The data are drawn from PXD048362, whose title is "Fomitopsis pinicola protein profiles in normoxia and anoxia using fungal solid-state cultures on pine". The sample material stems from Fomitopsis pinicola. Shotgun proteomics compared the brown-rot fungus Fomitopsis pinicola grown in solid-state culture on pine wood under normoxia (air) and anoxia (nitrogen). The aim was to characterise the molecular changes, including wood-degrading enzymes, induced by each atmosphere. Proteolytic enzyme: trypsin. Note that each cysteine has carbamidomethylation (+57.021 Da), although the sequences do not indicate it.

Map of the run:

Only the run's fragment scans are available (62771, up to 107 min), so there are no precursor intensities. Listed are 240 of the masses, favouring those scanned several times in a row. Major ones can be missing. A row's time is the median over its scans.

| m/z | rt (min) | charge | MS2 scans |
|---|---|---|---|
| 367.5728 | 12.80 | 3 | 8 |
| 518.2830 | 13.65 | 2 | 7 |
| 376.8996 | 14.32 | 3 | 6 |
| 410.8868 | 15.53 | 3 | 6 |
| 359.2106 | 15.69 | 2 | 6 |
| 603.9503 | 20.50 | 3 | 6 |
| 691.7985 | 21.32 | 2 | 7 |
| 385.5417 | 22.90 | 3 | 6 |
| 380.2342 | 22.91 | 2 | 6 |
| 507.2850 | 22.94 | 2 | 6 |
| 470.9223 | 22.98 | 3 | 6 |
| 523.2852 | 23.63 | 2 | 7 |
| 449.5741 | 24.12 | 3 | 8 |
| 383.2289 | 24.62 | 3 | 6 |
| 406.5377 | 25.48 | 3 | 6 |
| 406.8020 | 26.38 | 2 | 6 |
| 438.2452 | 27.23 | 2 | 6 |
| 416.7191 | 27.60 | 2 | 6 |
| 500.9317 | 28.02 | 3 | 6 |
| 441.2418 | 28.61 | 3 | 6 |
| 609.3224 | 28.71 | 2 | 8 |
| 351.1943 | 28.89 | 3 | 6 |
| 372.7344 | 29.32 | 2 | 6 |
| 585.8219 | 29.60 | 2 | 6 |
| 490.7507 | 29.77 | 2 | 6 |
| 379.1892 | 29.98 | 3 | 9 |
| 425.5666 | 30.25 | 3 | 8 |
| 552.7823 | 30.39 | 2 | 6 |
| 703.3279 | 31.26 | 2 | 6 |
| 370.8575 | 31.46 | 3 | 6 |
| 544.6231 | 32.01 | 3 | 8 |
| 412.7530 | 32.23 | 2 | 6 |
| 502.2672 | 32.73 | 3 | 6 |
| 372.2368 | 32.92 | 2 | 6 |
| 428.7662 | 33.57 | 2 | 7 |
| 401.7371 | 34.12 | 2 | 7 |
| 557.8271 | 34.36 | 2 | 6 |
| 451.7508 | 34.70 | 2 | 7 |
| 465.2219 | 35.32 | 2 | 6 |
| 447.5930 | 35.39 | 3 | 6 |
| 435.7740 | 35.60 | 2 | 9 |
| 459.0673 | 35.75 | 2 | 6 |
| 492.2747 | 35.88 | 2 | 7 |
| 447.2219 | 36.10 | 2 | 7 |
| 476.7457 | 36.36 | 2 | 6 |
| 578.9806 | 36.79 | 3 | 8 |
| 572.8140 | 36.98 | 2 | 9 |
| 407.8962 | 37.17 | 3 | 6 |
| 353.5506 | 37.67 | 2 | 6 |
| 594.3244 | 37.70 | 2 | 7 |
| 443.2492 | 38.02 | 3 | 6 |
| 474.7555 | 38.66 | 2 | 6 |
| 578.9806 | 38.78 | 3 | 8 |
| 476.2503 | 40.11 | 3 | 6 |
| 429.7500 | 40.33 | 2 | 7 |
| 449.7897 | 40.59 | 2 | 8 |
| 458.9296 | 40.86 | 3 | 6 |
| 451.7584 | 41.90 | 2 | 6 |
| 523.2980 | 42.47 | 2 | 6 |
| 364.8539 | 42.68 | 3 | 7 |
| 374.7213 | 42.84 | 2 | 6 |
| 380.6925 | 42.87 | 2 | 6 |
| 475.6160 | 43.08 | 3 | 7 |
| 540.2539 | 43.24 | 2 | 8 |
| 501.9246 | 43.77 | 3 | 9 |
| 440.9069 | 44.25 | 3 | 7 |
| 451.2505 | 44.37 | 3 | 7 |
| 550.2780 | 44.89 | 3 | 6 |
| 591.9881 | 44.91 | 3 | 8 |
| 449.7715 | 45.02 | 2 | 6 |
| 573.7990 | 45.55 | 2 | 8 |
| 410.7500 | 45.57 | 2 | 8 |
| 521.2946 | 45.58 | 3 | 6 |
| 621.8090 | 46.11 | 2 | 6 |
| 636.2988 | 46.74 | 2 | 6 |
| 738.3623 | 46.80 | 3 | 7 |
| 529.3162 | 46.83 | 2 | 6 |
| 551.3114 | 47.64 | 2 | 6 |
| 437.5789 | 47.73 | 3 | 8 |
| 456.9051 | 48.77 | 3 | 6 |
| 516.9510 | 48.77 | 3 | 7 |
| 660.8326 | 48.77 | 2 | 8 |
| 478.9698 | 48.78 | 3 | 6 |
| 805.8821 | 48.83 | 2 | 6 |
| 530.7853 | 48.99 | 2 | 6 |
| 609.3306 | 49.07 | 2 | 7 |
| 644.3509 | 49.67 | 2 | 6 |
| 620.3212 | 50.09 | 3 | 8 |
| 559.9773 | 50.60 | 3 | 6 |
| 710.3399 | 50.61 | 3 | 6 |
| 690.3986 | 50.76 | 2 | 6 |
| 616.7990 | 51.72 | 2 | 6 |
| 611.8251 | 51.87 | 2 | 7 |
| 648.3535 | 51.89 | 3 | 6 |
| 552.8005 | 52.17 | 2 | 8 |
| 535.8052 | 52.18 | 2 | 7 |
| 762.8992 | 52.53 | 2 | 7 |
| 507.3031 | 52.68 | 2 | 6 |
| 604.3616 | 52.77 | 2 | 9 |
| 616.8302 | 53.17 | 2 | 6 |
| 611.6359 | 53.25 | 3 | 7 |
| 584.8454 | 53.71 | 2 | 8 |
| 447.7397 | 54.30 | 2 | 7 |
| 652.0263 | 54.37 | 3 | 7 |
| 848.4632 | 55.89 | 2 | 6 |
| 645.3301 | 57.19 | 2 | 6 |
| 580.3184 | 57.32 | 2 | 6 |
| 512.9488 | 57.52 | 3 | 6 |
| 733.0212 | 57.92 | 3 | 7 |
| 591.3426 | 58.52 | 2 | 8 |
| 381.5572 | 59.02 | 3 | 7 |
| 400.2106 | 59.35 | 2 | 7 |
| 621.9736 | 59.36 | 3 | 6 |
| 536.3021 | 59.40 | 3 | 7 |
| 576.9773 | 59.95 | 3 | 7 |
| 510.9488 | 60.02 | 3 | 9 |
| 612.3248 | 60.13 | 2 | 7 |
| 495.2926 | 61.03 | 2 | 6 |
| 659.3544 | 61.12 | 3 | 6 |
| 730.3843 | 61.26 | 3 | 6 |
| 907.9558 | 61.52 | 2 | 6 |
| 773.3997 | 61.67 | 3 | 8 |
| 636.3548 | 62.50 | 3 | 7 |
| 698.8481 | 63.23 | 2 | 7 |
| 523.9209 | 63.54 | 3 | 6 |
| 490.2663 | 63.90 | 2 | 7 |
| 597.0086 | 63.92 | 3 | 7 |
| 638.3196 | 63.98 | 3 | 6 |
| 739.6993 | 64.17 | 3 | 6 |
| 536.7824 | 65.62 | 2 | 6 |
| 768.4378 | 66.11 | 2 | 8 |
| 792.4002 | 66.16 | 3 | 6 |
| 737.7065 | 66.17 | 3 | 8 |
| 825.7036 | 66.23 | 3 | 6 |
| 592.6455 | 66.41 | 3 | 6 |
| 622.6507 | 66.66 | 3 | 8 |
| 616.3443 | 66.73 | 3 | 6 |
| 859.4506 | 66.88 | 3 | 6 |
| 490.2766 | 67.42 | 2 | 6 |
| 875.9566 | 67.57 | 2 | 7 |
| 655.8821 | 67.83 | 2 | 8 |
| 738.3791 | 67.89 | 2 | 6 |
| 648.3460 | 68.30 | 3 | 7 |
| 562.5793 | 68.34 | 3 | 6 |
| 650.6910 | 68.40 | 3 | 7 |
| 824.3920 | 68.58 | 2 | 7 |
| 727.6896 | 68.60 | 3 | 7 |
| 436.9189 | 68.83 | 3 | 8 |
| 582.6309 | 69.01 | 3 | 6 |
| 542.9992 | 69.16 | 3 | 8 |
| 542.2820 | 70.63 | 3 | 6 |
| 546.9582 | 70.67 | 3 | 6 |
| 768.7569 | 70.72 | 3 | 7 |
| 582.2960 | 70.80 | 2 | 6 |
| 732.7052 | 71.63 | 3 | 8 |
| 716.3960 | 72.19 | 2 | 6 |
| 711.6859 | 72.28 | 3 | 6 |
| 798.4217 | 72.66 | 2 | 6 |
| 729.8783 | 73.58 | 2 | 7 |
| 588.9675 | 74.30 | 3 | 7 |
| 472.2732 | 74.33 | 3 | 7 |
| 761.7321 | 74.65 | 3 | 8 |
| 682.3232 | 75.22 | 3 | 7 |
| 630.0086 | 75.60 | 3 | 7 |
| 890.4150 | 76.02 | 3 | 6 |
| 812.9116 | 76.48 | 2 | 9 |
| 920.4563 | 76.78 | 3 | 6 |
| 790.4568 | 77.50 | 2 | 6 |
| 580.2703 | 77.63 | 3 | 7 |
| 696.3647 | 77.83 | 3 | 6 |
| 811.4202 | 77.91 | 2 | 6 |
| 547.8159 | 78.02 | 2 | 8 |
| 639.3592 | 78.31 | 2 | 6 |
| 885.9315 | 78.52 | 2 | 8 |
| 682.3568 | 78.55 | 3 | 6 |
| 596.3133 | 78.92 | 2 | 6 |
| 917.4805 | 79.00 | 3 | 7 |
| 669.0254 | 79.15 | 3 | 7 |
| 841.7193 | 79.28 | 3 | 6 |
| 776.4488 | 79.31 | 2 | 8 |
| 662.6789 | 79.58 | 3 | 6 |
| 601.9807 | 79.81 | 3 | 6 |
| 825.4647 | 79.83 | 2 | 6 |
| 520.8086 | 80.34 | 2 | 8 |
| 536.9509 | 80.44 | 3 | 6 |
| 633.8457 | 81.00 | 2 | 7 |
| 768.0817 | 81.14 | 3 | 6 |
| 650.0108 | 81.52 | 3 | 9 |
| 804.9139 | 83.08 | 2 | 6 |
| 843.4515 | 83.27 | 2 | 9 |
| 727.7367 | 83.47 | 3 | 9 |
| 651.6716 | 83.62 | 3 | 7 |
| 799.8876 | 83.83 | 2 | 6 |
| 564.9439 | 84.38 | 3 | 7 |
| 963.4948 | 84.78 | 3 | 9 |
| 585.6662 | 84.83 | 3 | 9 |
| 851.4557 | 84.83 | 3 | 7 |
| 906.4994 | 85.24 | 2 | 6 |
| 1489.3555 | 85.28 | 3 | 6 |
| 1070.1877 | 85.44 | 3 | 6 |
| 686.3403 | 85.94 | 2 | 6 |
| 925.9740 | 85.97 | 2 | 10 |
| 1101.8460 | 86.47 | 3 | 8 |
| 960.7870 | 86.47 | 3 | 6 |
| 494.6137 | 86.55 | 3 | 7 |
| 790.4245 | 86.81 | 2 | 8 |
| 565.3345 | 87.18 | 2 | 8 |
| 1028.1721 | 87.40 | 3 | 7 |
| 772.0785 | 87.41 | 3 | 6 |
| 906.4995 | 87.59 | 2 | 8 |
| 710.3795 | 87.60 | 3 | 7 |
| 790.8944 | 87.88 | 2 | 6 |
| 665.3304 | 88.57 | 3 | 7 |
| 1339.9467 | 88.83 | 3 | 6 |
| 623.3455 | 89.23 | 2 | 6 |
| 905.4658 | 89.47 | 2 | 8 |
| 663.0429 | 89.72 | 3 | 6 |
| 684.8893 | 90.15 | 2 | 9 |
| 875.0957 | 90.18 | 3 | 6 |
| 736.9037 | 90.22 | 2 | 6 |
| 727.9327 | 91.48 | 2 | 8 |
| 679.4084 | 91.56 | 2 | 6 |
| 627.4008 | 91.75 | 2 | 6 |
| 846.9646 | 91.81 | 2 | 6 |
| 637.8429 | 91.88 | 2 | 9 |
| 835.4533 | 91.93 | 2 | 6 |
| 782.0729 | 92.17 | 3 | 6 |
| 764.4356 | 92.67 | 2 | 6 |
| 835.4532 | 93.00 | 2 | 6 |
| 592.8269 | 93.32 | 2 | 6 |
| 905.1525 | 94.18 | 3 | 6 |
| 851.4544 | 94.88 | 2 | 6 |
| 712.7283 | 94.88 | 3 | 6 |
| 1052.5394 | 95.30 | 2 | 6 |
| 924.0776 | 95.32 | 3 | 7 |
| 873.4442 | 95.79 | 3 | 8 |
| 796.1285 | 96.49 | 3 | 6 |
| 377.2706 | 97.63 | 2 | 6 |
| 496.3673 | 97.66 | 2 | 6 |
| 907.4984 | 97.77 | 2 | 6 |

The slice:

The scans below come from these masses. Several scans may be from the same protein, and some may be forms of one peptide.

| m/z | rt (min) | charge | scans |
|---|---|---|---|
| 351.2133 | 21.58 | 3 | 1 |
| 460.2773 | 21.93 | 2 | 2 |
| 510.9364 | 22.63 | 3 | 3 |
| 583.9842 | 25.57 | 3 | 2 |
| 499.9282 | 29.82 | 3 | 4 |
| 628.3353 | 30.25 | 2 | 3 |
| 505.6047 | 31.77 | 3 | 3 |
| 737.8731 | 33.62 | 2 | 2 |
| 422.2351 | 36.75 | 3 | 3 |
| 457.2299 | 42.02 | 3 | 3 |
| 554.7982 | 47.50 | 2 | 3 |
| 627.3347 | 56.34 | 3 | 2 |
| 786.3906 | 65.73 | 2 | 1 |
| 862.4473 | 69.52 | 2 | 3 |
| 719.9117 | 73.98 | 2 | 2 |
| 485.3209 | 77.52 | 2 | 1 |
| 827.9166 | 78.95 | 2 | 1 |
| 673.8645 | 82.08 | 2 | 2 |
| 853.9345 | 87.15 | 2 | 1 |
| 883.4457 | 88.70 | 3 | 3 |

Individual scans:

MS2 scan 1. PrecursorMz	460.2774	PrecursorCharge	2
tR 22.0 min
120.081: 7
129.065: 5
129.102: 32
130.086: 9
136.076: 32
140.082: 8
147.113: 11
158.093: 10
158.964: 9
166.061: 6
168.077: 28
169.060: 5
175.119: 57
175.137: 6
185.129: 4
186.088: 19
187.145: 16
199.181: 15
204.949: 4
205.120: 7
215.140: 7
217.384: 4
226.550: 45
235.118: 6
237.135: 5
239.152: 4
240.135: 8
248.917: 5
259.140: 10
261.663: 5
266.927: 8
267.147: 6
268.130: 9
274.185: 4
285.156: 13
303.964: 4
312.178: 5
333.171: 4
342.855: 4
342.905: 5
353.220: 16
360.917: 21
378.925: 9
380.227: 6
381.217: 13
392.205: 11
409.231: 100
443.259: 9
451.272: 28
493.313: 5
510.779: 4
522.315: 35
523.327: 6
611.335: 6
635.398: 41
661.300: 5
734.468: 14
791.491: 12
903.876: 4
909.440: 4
Candidate: QGVLLPHR
Match confidence: firm, 99%
Alternatives: -
Peak identities: a2 at 158.093 | b2-H2O at 168.077 | b2-NH3 at 169.060 | y1 at 175.119 | b2 at 186.088 | int PH at 235.118 | y4²⁺ at 261.663 | b3-H2O at 267.147 | b3-NH3 at 268.130 | b3 at 285.156 | y2 at 312.178 | b4-H2O at 380.227 | b4-NH3 at 381.217 | y3-NH3 at 392.205 | y3 at 409.231 | parent-H2O²⁺ at 451.272 | b5-H2O at 493.313 | y4 at 522.315 | y5 at 635.398 | y6 at 734.468 | y7 at 791.491

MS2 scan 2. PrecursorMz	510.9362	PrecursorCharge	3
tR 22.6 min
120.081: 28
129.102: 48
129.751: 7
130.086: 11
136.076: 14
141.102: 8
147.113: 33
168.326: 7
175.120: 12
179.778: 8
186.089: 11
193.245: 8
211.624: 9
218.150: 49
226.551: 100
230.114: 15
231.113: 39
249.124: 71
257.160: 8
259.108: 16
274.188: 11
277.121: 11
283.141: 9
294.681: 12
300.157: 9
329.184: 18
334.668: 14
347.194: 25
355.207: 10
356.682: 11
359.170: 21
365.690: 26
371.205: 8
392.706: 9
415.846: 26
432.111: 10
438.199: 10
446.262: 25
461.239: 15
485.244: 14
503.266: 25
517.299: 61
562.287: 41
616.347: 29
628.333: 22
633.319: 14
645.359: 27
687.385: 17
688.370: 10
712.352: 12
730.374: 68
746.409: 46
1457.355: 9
Candidate: M[+15.9949]KLNIANPATGEQK
Match confidence: firm, 99%
Alternatives: -
Peak identities: y1-H2O at 129.102 | y1-NH3 at 130.086 | y1 at 147.113 | int ATG at 230.114 | y2-H2O at 257.160 | b2-NH3 at 259.108 | int ANP at 283.141 | y7-H2O²⁺ at 356.682 | y7²⁺ at 365.690 | b3-H2O at 371.205 | b7-NH3²⁺ at 392.706 | y4 at 461.239 | b4 at 503.266 | y5 at 562.287 | b5 at 616.347 | y12²⁺ at 628.333 | y6 at 633.319 | b6 at 687.385 | y7-H2O at 712.352 | y7 at 730.374
Probably mixed in: EFTQAVEAK (2+), giving y2 at 218.150 | y3 at 347.194 | y4 at 446.262 | y5 at 517.299 | y6 at 645.359 | y7 at 746.409

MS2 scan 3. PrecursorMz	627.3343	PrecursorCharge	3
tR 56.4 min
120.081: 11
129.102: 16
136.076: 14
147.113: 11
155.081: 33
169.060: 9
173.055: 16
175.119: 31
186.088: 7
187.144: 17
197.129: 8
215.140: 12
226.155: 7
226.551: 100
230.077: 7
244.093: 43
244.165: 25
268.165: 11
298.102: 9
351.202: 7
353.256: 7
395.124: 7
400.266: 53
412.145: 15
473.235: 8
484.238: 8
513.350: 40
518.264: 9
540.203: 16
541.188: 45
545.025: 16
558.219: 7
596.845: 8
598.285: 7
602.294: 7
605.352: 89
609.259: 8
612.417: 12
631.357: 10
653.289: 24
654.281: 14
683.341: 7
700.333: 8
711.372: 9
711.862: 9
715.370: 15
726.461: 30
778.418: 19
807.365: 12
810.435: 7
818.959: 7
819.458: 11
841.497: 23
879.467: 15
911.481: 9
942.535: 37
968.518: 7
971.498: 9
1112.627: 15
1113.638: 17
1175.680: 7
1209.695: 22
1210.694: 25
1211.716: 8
Candidate: QGENEIPGLTDNVLPKR
Match confidence: firm, 99%
Alternatives: -
Peak identities: int PG at 155.081 | b2-NH3 at 169.060 | y1 at 175.119 | b2 at 186.088 | int LT-CO at 187.144 | int LT-H2O at 197.129 | int LT at 215.140 | int PK at 226.155 | int DN at 230.077 | int EN at 244.093 | int IPG at 268.165 | b3-NH3 at 298.102 | y3 at 400.266 | b4-NH3 at 412.145 | int PGLTD at 484.238 | y4 at 513.350 | b5-H2O at 540.203 | b5-NH3 at 541.188 | b5 at 558.219 | int PGLTDN at 598.285 | y11²⁺ at 605.352 | y5 at 612.417 | b6-H2O at 653.289 | y6 at 726.461 | b8-H2O at 807.365 | y7 at 841.497 | y8 at 942.535 | y11 at 1209.695 | y11 M+1 at 1210.694

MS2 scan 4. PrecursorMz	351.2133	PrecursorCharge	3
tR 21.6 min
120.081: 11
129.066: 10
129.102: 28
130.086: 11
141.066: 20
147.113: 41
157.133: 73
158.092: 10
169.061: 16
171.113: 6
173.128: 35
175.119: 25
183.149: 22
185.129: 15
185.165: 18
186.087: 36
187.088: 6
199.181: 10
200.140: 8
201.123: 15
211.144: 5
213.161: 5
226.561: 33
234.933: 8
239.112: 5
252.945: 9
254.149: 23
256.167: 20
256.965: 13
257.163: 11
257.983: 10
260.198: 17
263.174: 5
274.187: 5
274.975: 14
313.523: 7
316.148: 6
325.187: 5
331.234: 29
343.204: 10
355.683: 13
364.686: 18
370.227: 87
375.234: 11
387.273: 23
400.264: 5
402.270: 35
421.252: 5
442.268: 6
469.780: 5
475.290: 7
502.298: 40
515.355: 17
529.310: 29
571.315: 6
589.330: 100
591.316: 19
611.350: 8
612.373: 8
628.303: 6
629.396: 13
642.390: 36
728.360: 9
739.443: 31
Candidate: ALGAPLERPK
Match confidence: firm, 99%
Alternatives: -
Peak identities: y1-H2O at 129.102 | y1-NH3 at 130.086 | y1 at 147.113 | a2 at 157.133 | b2 at 185.129 | y6²⁺ at 370.227 | y3 at 400.264 | y4 at 529.310 | y5 at 642.390 | y6 at 739.443

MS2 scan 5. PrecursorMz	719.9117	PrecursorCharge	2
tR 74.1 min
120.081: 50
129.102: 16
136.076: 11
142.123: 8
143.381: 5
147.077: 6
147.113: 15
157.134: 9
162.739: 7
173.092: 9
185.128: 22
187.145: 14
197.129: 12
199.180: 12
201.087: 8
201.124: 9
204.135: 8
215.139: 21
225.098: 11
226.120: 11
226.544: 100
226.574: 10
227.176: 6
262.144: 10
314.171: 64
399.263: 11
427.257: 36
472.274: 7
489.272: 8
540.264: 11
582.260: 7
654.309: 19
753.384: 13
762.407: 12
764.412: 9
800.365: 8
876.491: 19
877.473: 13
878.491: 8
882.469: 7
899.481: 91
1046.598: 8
Candidate: IAELIPAELENVK
Match confidence: firm, 99%
Alternatives: -
Peak identities: y1-H2O at 129.102 | y1 at 147.113 | a2 at 157.134 | b2 at 185.128 | b3 at 314.171 | a4 at 399.263 | b4 at 427.257 | y4 at 489.272 | int PAELE at 540.264 | int PAELEN at 654.309 | y8-NH3 at 882.469 | y8 at 899.481

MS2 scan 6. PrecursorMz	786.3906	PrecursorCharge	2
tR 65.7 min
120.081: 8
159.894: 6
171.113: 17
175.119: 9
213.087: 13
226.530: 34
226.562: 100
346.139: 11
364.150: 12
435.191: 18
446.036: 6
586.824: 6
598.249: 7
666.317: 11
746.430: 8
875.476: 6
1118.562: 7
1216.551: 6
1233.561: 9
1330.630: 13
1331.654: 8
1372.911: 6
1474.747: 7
Candidate: VAAPDENEMVEVLR
Match confidence: firm, 99%
Alternatives: -
Peak identities: b2 at 171.113 | y1 at 175.119 | y6 at 746.430 | y7 at 875.476 | y9 at 1118.562 | y10-NH3 at 1216.551 | y10 at 1233.561 | y11 at 1330.630

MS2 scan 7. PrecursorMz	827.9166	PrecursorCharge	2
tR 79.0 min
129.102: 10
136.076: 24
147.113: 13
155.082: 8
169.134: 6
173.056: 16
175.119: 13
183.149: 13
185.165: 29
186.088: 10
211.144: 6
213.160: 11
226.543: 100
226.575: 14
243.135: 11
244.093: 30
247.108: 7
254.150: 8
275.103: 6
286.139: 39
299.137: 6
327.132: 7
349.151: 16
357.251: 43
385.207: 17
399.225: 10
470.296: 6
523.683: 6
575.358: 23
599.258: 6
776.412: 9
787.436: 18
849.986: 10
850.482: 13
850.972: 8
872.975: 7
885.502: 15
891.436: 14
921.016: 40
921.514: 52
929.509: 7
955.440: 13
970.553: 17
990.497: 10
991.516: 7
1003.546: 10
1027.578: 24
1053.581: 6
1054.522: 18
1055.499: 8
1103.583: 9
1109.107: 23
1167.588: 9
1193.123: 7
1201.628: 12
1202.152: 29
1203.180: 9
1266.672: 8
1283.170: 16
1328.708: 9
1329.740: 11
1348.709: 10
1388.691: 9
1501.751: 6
Candidate: SFGPVLVDQLYGGM[+15.9949]R
Match confidence: good, 90%
Alternatives: -
Peak identities: imm. Y at 136.076 | y1 at 175.119 | y5 at 599.258 | y7-CH4SO at 776.412 | y8-CH4SO at 891.436 | y8 at 955.440 | y10-CH4SO at 1103.583 | y10 at 1167.588 | b11-H2O at 1201.628 | y11 at 1266.672

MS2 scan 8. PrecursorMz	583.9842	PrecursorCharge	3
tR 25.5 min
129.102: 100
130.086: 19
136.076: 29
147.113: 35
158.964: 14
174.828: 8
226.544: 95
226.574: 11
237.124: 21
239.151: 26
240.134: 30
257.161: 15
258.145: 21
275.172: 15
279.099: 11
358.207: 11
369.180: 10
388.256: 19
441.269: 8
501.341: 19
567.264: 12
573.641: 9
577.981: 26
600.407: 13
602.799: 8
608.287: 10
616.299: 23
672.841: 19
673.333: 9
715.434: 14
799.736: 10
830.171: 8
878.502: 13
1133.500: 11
Candidate: QKEQKTEYDVILQK
Match confidence: firm, 99%
Alternatives: -
Peak identities: y1-H2O at 129.102 | y1-NH3 at 130.086 | imm. Y at 136.076 | y1 at 147.113 | b2-H2O at 239.151 | b2-NH3 at 240.134 | b2 at 257.161 | y2-NH3 at 258.145 | y2 at 275.172 | int YD at 279.099 | a3 at 358.207 | b3-NH3 at 369.180 | y3 at 388.256 | int DVIL at 441.269 | y4 at 501.341 | b9-NH3²⁺ at 567.264 | parent-H2O³⁺ at 577.981 | y5 at 600.407 | b10-H2O²⁺ at 616.299 | b11-H2O²⁺ at 672.841 | b11-NH3²⁺ at 673.333 | y6 at 715.434 | y7 at 878.502

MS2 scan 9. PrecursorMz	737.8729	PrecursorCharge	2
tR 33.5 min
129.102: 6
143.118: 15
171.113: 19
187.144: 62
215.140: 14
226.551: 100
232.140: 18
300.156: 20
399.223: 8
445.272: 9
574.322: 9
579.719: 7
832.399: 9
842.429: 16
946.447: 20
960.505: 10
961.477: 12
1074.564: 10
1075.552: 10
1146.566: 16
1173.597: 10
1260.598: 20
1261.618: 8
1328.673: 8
Candidate: ITGGTRGDAEREGR
Match confidence: tentative, 50%
Alternatives: -
Peak identities: a2 at 187.144 | b2 at 215.140 | y2 at 232.140 | y7 at 832.399 | y10 at 1146.566 | y12 at 1260.598

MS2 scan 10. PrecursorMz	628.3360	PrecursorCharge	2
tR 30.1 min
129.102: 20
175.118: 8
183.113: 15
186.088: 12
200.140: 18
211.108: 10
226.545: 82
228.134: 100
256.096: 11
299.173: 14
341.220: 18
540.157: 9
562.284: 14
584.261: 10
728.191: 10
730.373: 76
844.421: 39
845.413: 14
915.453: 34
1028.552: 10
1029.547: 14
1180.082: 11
Against scan 2, this peptide measures about 275.13 Da lighter. Recurring here: scan 2's y5 and y7. Shifted by that mass: scan 2's b4 to 228.134 (b2 here), b5 to 341.220 (b3 here).
Candidate: LNIANPATGEQK
Match confidence: good, 90%
Alternatives: -
Peak identities: y1-H2O at 129.102 | int AN at 186.088 | a2 at 200.140 | b2-NH3 at 211.108 | b2 at 228.134 | int NIA at 299.173 | b3 at 341.220 | y5 at 562.284 | y7 at 730.373 | y8 at 844.421 | y9 at 915.453

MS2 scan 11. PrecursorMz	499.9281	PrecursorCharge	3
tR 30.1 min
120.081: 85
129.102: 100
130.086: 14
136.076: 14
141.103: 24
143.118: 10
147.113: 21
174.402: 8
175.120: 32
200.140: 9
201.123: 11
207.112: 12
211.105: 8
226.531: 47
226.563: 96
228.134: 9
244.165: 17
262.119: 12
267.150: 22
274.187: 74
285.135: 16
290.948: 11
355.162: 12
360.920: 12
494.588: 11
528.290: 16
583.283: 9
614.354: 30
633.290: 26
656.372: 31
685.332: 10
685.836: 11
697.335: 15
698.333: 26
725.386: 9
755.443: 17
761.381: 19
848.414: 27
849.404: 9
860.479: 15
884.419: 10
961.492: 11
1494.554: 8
Candidate: KFFNLSKEDDVR
Match confidence: firm, 99%
Alternatives: -
Peak identities: imm. F at 120.081 | y1 at 175.120 | y2 at 274.187 | y5 at 633.290 | y11²⁺ at 685.332 | y11²⁺ M+1 at 685.836 | y6 at 761.381 | y7 at 848.414 | y8 at 961.492

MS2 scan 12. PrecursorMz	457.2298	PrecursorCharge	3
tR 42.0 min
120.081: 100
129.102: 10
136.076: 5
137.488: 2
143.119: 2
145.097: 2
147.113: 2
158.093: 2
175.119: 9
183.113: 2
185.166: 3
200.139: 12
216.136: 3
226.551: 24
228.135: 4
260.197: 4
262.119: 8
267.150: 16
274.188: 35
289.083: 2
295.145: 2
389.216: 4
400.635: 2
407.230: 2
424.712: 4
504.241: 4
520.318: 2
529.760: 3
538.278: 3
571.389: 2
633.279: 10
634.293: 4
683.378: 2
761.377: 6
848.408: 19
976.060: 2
Against scan 11, this peptide measures about 128.09 Da lighter. Recurring here: that scan's y1, y2, y5, y6 and y7.
Candidate: FFNLSKEDDVR
Match confidence: firm, 99%
Alternatives: -
Peak identities: imm. F at 120.081 | y1-NH3 at 158.093 | y1 at 175.119 | int NL-CO at 200.139 | int SK at 216.136 | int NL at 228.135 | int FN at 262.119 | a2 at 267.150 | y2 at 274.188 | b2 at 295.145 | y3 at 389.216 | y7²⁺ at 424.712 | y4 at 504.241 | y9-NH3²⁺ at 529.760 | y9²⁺ at 538.278 | y5 at 633.279 | y6 at 761.377 | y7 at 848.408

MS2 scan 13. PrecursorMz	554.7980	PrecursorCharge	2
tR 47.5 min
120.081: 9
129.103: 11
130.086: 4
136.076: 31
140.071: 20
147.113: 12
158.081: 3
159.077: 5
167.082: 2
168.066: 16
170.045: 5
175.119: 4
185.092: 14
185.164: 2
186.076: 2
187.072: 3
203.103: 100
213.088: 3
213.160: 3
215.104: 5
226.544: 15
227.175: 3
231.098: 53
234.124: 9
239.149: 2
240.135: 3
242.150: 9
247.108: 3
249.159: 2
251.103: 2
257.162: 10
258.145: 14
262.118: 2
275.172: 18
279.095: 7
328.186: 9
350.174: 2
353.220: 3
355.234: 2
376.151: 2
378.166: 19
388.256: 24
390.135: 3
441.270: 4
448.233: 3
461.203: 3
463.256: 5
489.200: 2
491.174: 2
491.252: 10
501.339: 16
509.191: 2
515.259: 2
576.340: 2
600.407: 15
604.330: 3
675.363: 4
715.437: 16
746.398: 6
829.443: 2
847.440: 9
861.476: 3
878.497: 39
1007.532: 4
Relative to scan 8, this peptide measures about 641.35 Da lighter. Recurring here: that scan's y1, y2, y3, y4, y5, y6 and y7.
Candidate: TEYDVILQK
Match confidence: firm, 99%
Alternatives: -
Peak identities: y1-H2O at 129.103 | y1-NH3 at 130.086 | imm. Y at 136.076 | y1 at 147.113 | int VI-CO at 185.164 | a2 at 203.103 | b2-H2O at 213.088 | int VI at 213.160 | int DV at 215.104 | int IL at 227.175 | b2 at 231.098 | int LQ at 242.150 | int YD-CO at 251.103 | y2-H2O at 257.162 | y2-NH3 at 258.145 | y2 at 275.172 | int YD at 279.095 | int DVI at 328.186 | int ILQ at 355.234 | b3-H2O at 376.151 | int YDV at 378.166 | y3 at 388.256 | int DVIL at 441.270 | b4-H2O at 491.174 | int YDVI at 491.252 | y4 at 501.339 | b4 at 509.191 | y5 at 600.407 | y6 at 715.437 | y7-NH3 at 861.476 | y7 at 878.497 | y8 at 1007.532

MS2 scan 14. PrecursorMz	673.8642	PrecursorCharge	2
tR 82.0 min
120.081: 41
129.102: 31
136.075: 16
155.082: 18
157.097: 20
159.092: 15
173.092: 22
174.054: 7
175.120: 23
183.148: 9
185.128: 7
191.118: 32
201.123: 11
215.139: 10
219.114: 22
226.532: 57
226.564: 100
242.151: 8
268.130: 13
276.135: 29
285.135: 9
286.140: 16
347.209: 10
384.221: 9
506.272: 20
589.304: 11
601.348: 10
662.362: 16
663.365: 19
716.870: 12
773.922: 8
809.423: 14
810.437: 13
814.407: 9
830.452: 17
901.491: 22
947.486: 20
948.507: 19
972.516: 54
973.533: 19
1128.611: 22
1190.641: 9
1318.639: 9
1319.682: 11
Candidate: AFGVAAQLIWDR
Match confidence: firm, 99%
Alternatives: -
Peak identities: imm. F at 120.081 | imm. W at 159.092 | y1 at 175.120 | a2 at 191.118 | b2 at 219.114 | int VAA at 242.151 | b3 at 276.135 | y4 at 589.304 | y6 at 830.452 | y7 at 901.491 | y8 at 972.516 | y10 at 1128.611

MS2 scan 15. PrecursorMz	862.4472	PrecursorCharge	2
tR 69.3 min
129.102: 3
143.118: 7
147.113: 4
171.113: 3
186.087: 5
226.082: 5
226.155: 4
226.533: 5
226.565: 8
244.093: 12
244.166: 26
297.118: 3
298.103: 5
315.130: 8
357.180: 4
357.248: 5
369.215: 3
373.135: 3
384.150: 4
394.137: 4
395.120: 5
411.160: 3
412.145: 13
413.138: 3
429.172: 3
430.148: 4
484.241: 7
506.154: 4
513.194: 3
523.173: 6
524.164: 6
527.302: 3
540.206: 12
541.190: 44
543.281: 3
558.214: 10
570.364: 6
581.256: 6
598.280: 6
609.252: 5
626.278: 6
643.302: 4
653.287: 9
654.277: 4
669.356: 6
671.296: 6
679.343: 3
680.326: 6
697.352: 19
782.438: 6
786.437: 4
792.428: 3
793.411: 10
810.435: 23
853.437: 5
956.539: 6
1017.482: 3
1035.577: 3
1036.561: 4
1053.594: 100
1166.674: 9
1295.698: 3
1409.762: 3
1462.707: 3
Relative to scan 3, the neutral mass is about 156.10 Da lighter. Recurring here: that scan's b2 and b5. Shifted by that mass: that scan's y3 to 244.166 (y2 here), y4 to 357.248 (y3 here), y6 to 570.364 (y5 here), y8 to 786.437 (y7 here), y11 to 1053.594 (y10 here).
Candidate: QGENEIPGLTDNVLPK
Match confidence: firm, 99%
Alternatives: -
Peak identities: y1-H2O at 129.102 | int GL-CO at 143.118 | y1 at 147.113 | int GL at 171.113 | b2 at 186.087 | int EN-H2O at 226.082 | y2-H2O at 226.155 | int EN at 244.093 | y2 at 244.166 | b3-H2O at 297.118 | b3-NH3 at 298.103 | b3 at 315.130 | y3 at 357.248 | int PGLT at 369.215 | int ENE at 373.135 | b4-H2O at 411.160 | b4-NH3 at 412.145 | b4 at 429.172 | int PGLTD at 484.241 | y10²⁺ at 527.302 | b5-H2O at 540.206 | b5-NH3 at 541.190 | b5 at 558.214 | y5 at 570.364 | int PGLTDN at 598.280 | a6 at 643.302 | b6-H2O at 653.287 | b6-NH3 at 654.277 | b6 at 671.296 | y7 at 786.437 | parent-H2O²⁺ at 853.437 | y9 at 956.539 | y10-H2O at 1035.577 | y10-NH3 at 1036.561 | y10 at 1053.594 | y11 at 1166.674 | y13 at 1409.762 | b14-H2O at 1462.707

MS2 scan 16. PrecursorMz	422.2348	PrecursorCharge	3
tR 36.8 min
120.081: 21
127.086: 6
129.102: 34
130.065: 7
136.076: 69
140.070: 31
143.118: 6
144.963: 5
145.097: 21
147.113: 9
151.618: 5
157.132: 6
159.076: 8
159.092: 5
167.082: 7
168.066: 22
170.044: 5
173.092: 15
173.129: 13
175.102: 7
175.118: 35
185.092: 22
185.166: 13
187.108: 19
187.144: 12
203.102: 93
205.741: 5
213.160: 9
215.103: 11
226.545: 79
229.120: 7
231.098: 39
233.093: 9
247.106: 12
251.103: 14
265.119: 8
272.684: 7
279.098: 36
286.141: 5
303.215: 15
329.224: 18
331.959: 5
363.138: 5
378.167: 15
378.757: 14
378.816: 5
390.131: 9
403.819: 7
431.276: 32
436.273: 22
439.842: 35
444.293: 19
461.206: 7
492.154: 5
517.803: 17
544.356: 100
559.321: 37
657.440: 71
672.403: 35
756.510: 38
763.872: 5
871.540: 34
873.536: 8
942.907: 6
Compared with scan 13, the neutral mass is about 156.10 Da heavier. Shared peaks include scan 13's b2. Shifted by that mass: that scan's y1 to 303.215 (y2 here), y2 to 431.276 (y3 here), y3 to 544.356 (y4 here), y4 to 657.440 (y5 here), y5 to 756.510 (y6 here).
Candidate: TEYDVILQKR
Match confidence: firm, 99%
Alternatives: -
Peak identities: imm. Y at 136.076 | y1 at 175.118 | int VI-CO at 185.166 | int DV-CO at 187.108 | a2 at 203.102 | int VI at 213.160 | int DV at 215.103 | b2 at 231.098 | int YD-CO at 251.103 | y4²⁺ at 272.684 | int YD at 279.098 | y2 at 303.215 | y5²⁺ at 329.224 | int YDV at 378.167 | y6²⁺ at 378.757 | y3 at 431.276 | y7²⁺ at 436.273 | y8²⁺ at 517.803 | y4 at 544.356 | y5 at 657.440 | y6 at 756.510 | y7 at 871.540

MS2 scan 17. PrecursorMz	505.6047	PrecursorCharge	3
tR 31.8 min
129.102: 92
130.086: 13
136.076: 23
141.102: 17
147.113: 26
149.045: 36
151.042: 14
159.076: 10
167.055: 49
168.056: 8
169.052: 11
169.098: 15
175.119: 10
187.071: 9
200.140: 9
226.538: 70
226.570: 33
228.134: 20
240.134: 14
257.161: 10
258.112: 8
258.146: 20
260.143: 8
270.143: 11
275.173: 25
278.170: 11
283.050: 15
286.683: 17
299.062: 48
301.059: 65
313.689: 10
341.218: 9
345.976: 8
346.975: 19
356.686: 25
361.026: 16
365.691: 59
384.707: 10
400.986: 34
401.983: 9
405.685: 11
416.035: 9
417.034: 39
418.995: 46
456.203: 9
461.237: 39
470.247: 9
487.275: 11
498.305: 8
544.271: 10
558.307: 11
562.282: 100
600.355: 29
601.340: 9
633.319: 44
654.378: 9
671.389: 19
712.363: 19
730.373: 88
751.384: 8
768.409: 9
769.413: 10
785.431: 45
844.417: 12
Against scan 2, this peptide measures about 15.99 Da lighter. Recurring here: that scan's y1, y4, y5, y6, y7 and y7²⁺. Moved by the same mass: that scan's b4 to 487.275, b5 to 600.355, b6 to 671.389.
Candidate: MKLNIANPATGEQK
Match confidence: firm, 99%
Alternatives: -
Peak identities: y1-H2O at 129.102 | y1-NH3 at 130.086 | int PA-CO at 141.102 | y1 at 147.113 | int TG at 159.076 | int PA at 169.098 | int GE at 187.071 | int LN-CO at 200.140 | int LN at 228.134 | y2-H2O at 257.161 | y2-NH3 at 258.146 | b2 at 260.143 | y2 at 275.173 | int LNI at 341.218 | y7-H2O²⁺ at 356.686 | y7²⁺ at 365.691 | b7-NH3²⁺ at 384.707 | y4 at 461.237 | b4-NH3 at 470.247 | b4 at 487.275 | y5-H2O at 544.271 | y5 at 562.282 | b5 at 600.355 | y6 at 633.319 | b6 at 671.389 | y7-H2O at 712.363 | y7 at 730.373 | b7-NH3 at 768.409 | b7 at 785.431 | y8 at 844.417

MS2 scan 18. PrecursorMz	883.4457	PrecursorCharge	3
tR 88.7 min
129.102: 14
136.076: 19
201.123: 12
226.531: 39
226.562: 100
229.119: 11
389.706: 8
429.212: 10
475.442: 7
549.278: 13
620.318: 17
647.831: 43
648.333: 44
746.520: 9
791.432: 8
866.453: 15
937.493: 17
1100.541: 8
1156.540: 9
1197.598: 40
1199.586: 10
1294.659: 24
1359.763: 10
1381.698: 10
Candidate: DLMATAKPYYISPPYAFVAYPNR
Match confidence: good, 90%
Alternatives: -
Peak identities: imm. Y at 136.076 | a2 at 201.123 | b2 at 229.119 | int PPYA at 429.212 | y4 at 549.278 | y5 at 620.318 | y11²⁺ at 647.831 | y11²⁺ M+1 at 648.333 | y7 at 866.453 | y8 at 937.493 | y9 at 1100.541 | y10 at 1197.598 | y11 at 1294.659 | y12 at 1381.698

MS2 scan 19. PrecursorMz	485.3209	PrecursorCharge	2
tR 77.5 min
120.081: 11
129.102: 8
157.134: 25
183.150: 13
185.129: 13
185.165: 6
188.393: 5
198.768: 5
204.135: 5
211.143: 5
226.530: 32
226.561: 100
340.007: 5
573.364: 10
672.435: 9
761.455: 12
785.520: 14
Candidate: ALLVLEALK
Match confidence: good, 90%
Alternatives: -
Peak identities: y1-H2O at 129.102 | a2 at 157.134 | b2 at 185.129 | y5 at 573.364 | y6 at 672.435 | y7 at 785.520

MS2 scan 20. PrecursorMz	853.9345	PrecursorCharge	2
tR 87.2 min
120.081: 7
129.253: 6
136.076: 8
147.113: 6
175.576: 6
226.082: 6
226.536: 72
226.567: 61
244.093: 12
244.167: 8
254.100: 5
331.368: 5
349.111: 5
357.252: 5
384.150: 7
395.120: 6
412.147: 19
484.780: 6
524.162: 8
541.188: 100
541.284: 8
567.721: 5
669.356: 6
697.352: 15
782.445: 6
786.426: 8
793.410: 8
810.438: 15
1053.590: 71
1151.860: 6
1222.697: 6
Relative to scan 15, this peptide measures about 17.03 Da lighter. The peaks in common include scan 15's y1, y2, y3, y7 and y10. Shifted by that mass: that scan's b4 to 412.147, b5 to 541.188.
Candidate: [-17.0265]-QGENEIPGLTDNVLPK
Match confidence: good, 90%
Alternatives: -
Peak identities: y1 at 147.113 | int EN-H2O at 226.082 | int EN at 244.093 | y2 at 244.167 | y3 at 357.252 | a4 at 384.150 | b4-NH3 at 395.120 | b4 at 412.147 | b5-NH3 at 524.162 | b5 at 541.188 | y7 at 786.426 | y10 at 1053.590

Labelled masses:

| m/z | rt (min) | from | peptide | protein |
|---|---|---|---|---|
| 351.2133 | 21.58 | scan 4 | ALGAPLERPK | Citrate synthase (S8DQV0) |
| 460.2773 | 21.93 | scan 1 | QGVLLPHR | 40S ribosomal protein S6 (S8FVF2) |
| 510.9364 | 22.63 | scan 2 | M[+15.9949]KLNIANPATGEQK | 40S ribosomal protein S6 (S8FVF2) |
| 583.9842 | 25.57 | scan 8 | QKEQKTEYDVILQK | 40S ribosomal protein S6 (S8FVF2) |
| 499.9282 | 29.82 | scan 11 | KFFNLSKEDDVR | 40S ribosomal protein S6 (S8FVF2) |
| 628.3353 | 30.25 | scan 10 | LNIANPATGEQK | 40S ribosomal protein S6 (S8FVF2) |
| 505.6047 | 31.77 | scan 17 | MKLNIANPATGEQK | 40S ribosomal protein S6 (S8FVF2) |
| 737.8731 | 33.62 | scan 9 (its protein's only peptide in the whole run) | ITGGTRGDAEREGR (only a guess) | Uncharacterized protein (S8FLU5), if the peptide is right (rests on one peptide) |
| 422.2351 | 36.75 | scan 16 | TEYDVILQKR | 40S ribosomal protein S6 (S8FVF2) |
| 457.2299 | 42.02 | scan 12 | FFNLSKEDDVR | 40S ribosomal protein S6 (S8FVF2) |
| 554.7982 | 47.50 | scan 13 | TEYDVILQK | 40S ribosomal protein S6 (S8FVF2) |
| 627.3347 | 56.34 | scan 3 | QGENEIPGLTDNVLPKR | 40S ribosomal protein S6 (S8FVF2) |
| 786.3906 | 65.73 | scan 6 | VAAPDENEMVEVLR | Replication factor C subunit 5 (S8F2B0) |
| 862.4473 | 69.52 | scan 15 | QGENEIPGLTDNVLPK | 40S ribosomal protein S6 (S8FVF2) |
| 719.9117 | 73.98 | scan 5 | IAELIPAELENVK | Citrate synthase (S8DQV0) |
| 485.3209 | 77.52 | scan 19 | ALLVLEALK | Replication factor C subunit 5 (S8F2B0) |
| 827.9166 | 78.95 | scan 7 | SFGPVLVDQLYGGM[+15.9949]R | Citrate synthase (S8DQV0) |
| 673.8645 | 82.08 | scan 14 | AFGVAAQLIWDR | Citrate synthase (S8DQV0) |
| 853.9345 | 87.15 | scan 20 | [-17.0265]-QGENEIPGLTDNVLPK | 40S ribosomal protein S6 (S8FVF2) |
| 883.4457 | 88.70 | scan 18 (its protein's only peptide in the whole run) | DLMATAKPYYISPPYAFVAYPNR | Saccharopine dehydrogenase [NADP(+), L-glutamate-forming] (A0A165LK28) (rests on one peptide) |

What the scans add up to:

- Scans 1, 2, 3, 8, 10, 11, 12, 13, 15, 16, 17 and 20: 10 peptides of 40S ribosomal protein S6 (FOMPIDRAFT_1022987, S8FVF2, Fomitopsis schrenkii). These scans cover residues 1-14, 65-72, 116-132, 143-154 and 205-219 of its 239 residues.
- Scans 4, 5, 7 and 14: 4 peptides of Citrate synthase (FOMPIDRAFT_1026469, S8DQV0, Fomitopsis schrenkii). These scans cover residues 36-48, 58-72 and 428-449 of its 464 residues.
- Scans 6 and 19: 2 peptides of Replication factor C subunit 5 (FOMPIDRAFT_1131468, S8F2B0, Fomitopsis schrenkii). These scans cover residues 184-197 and 226-234 of its 356 residues.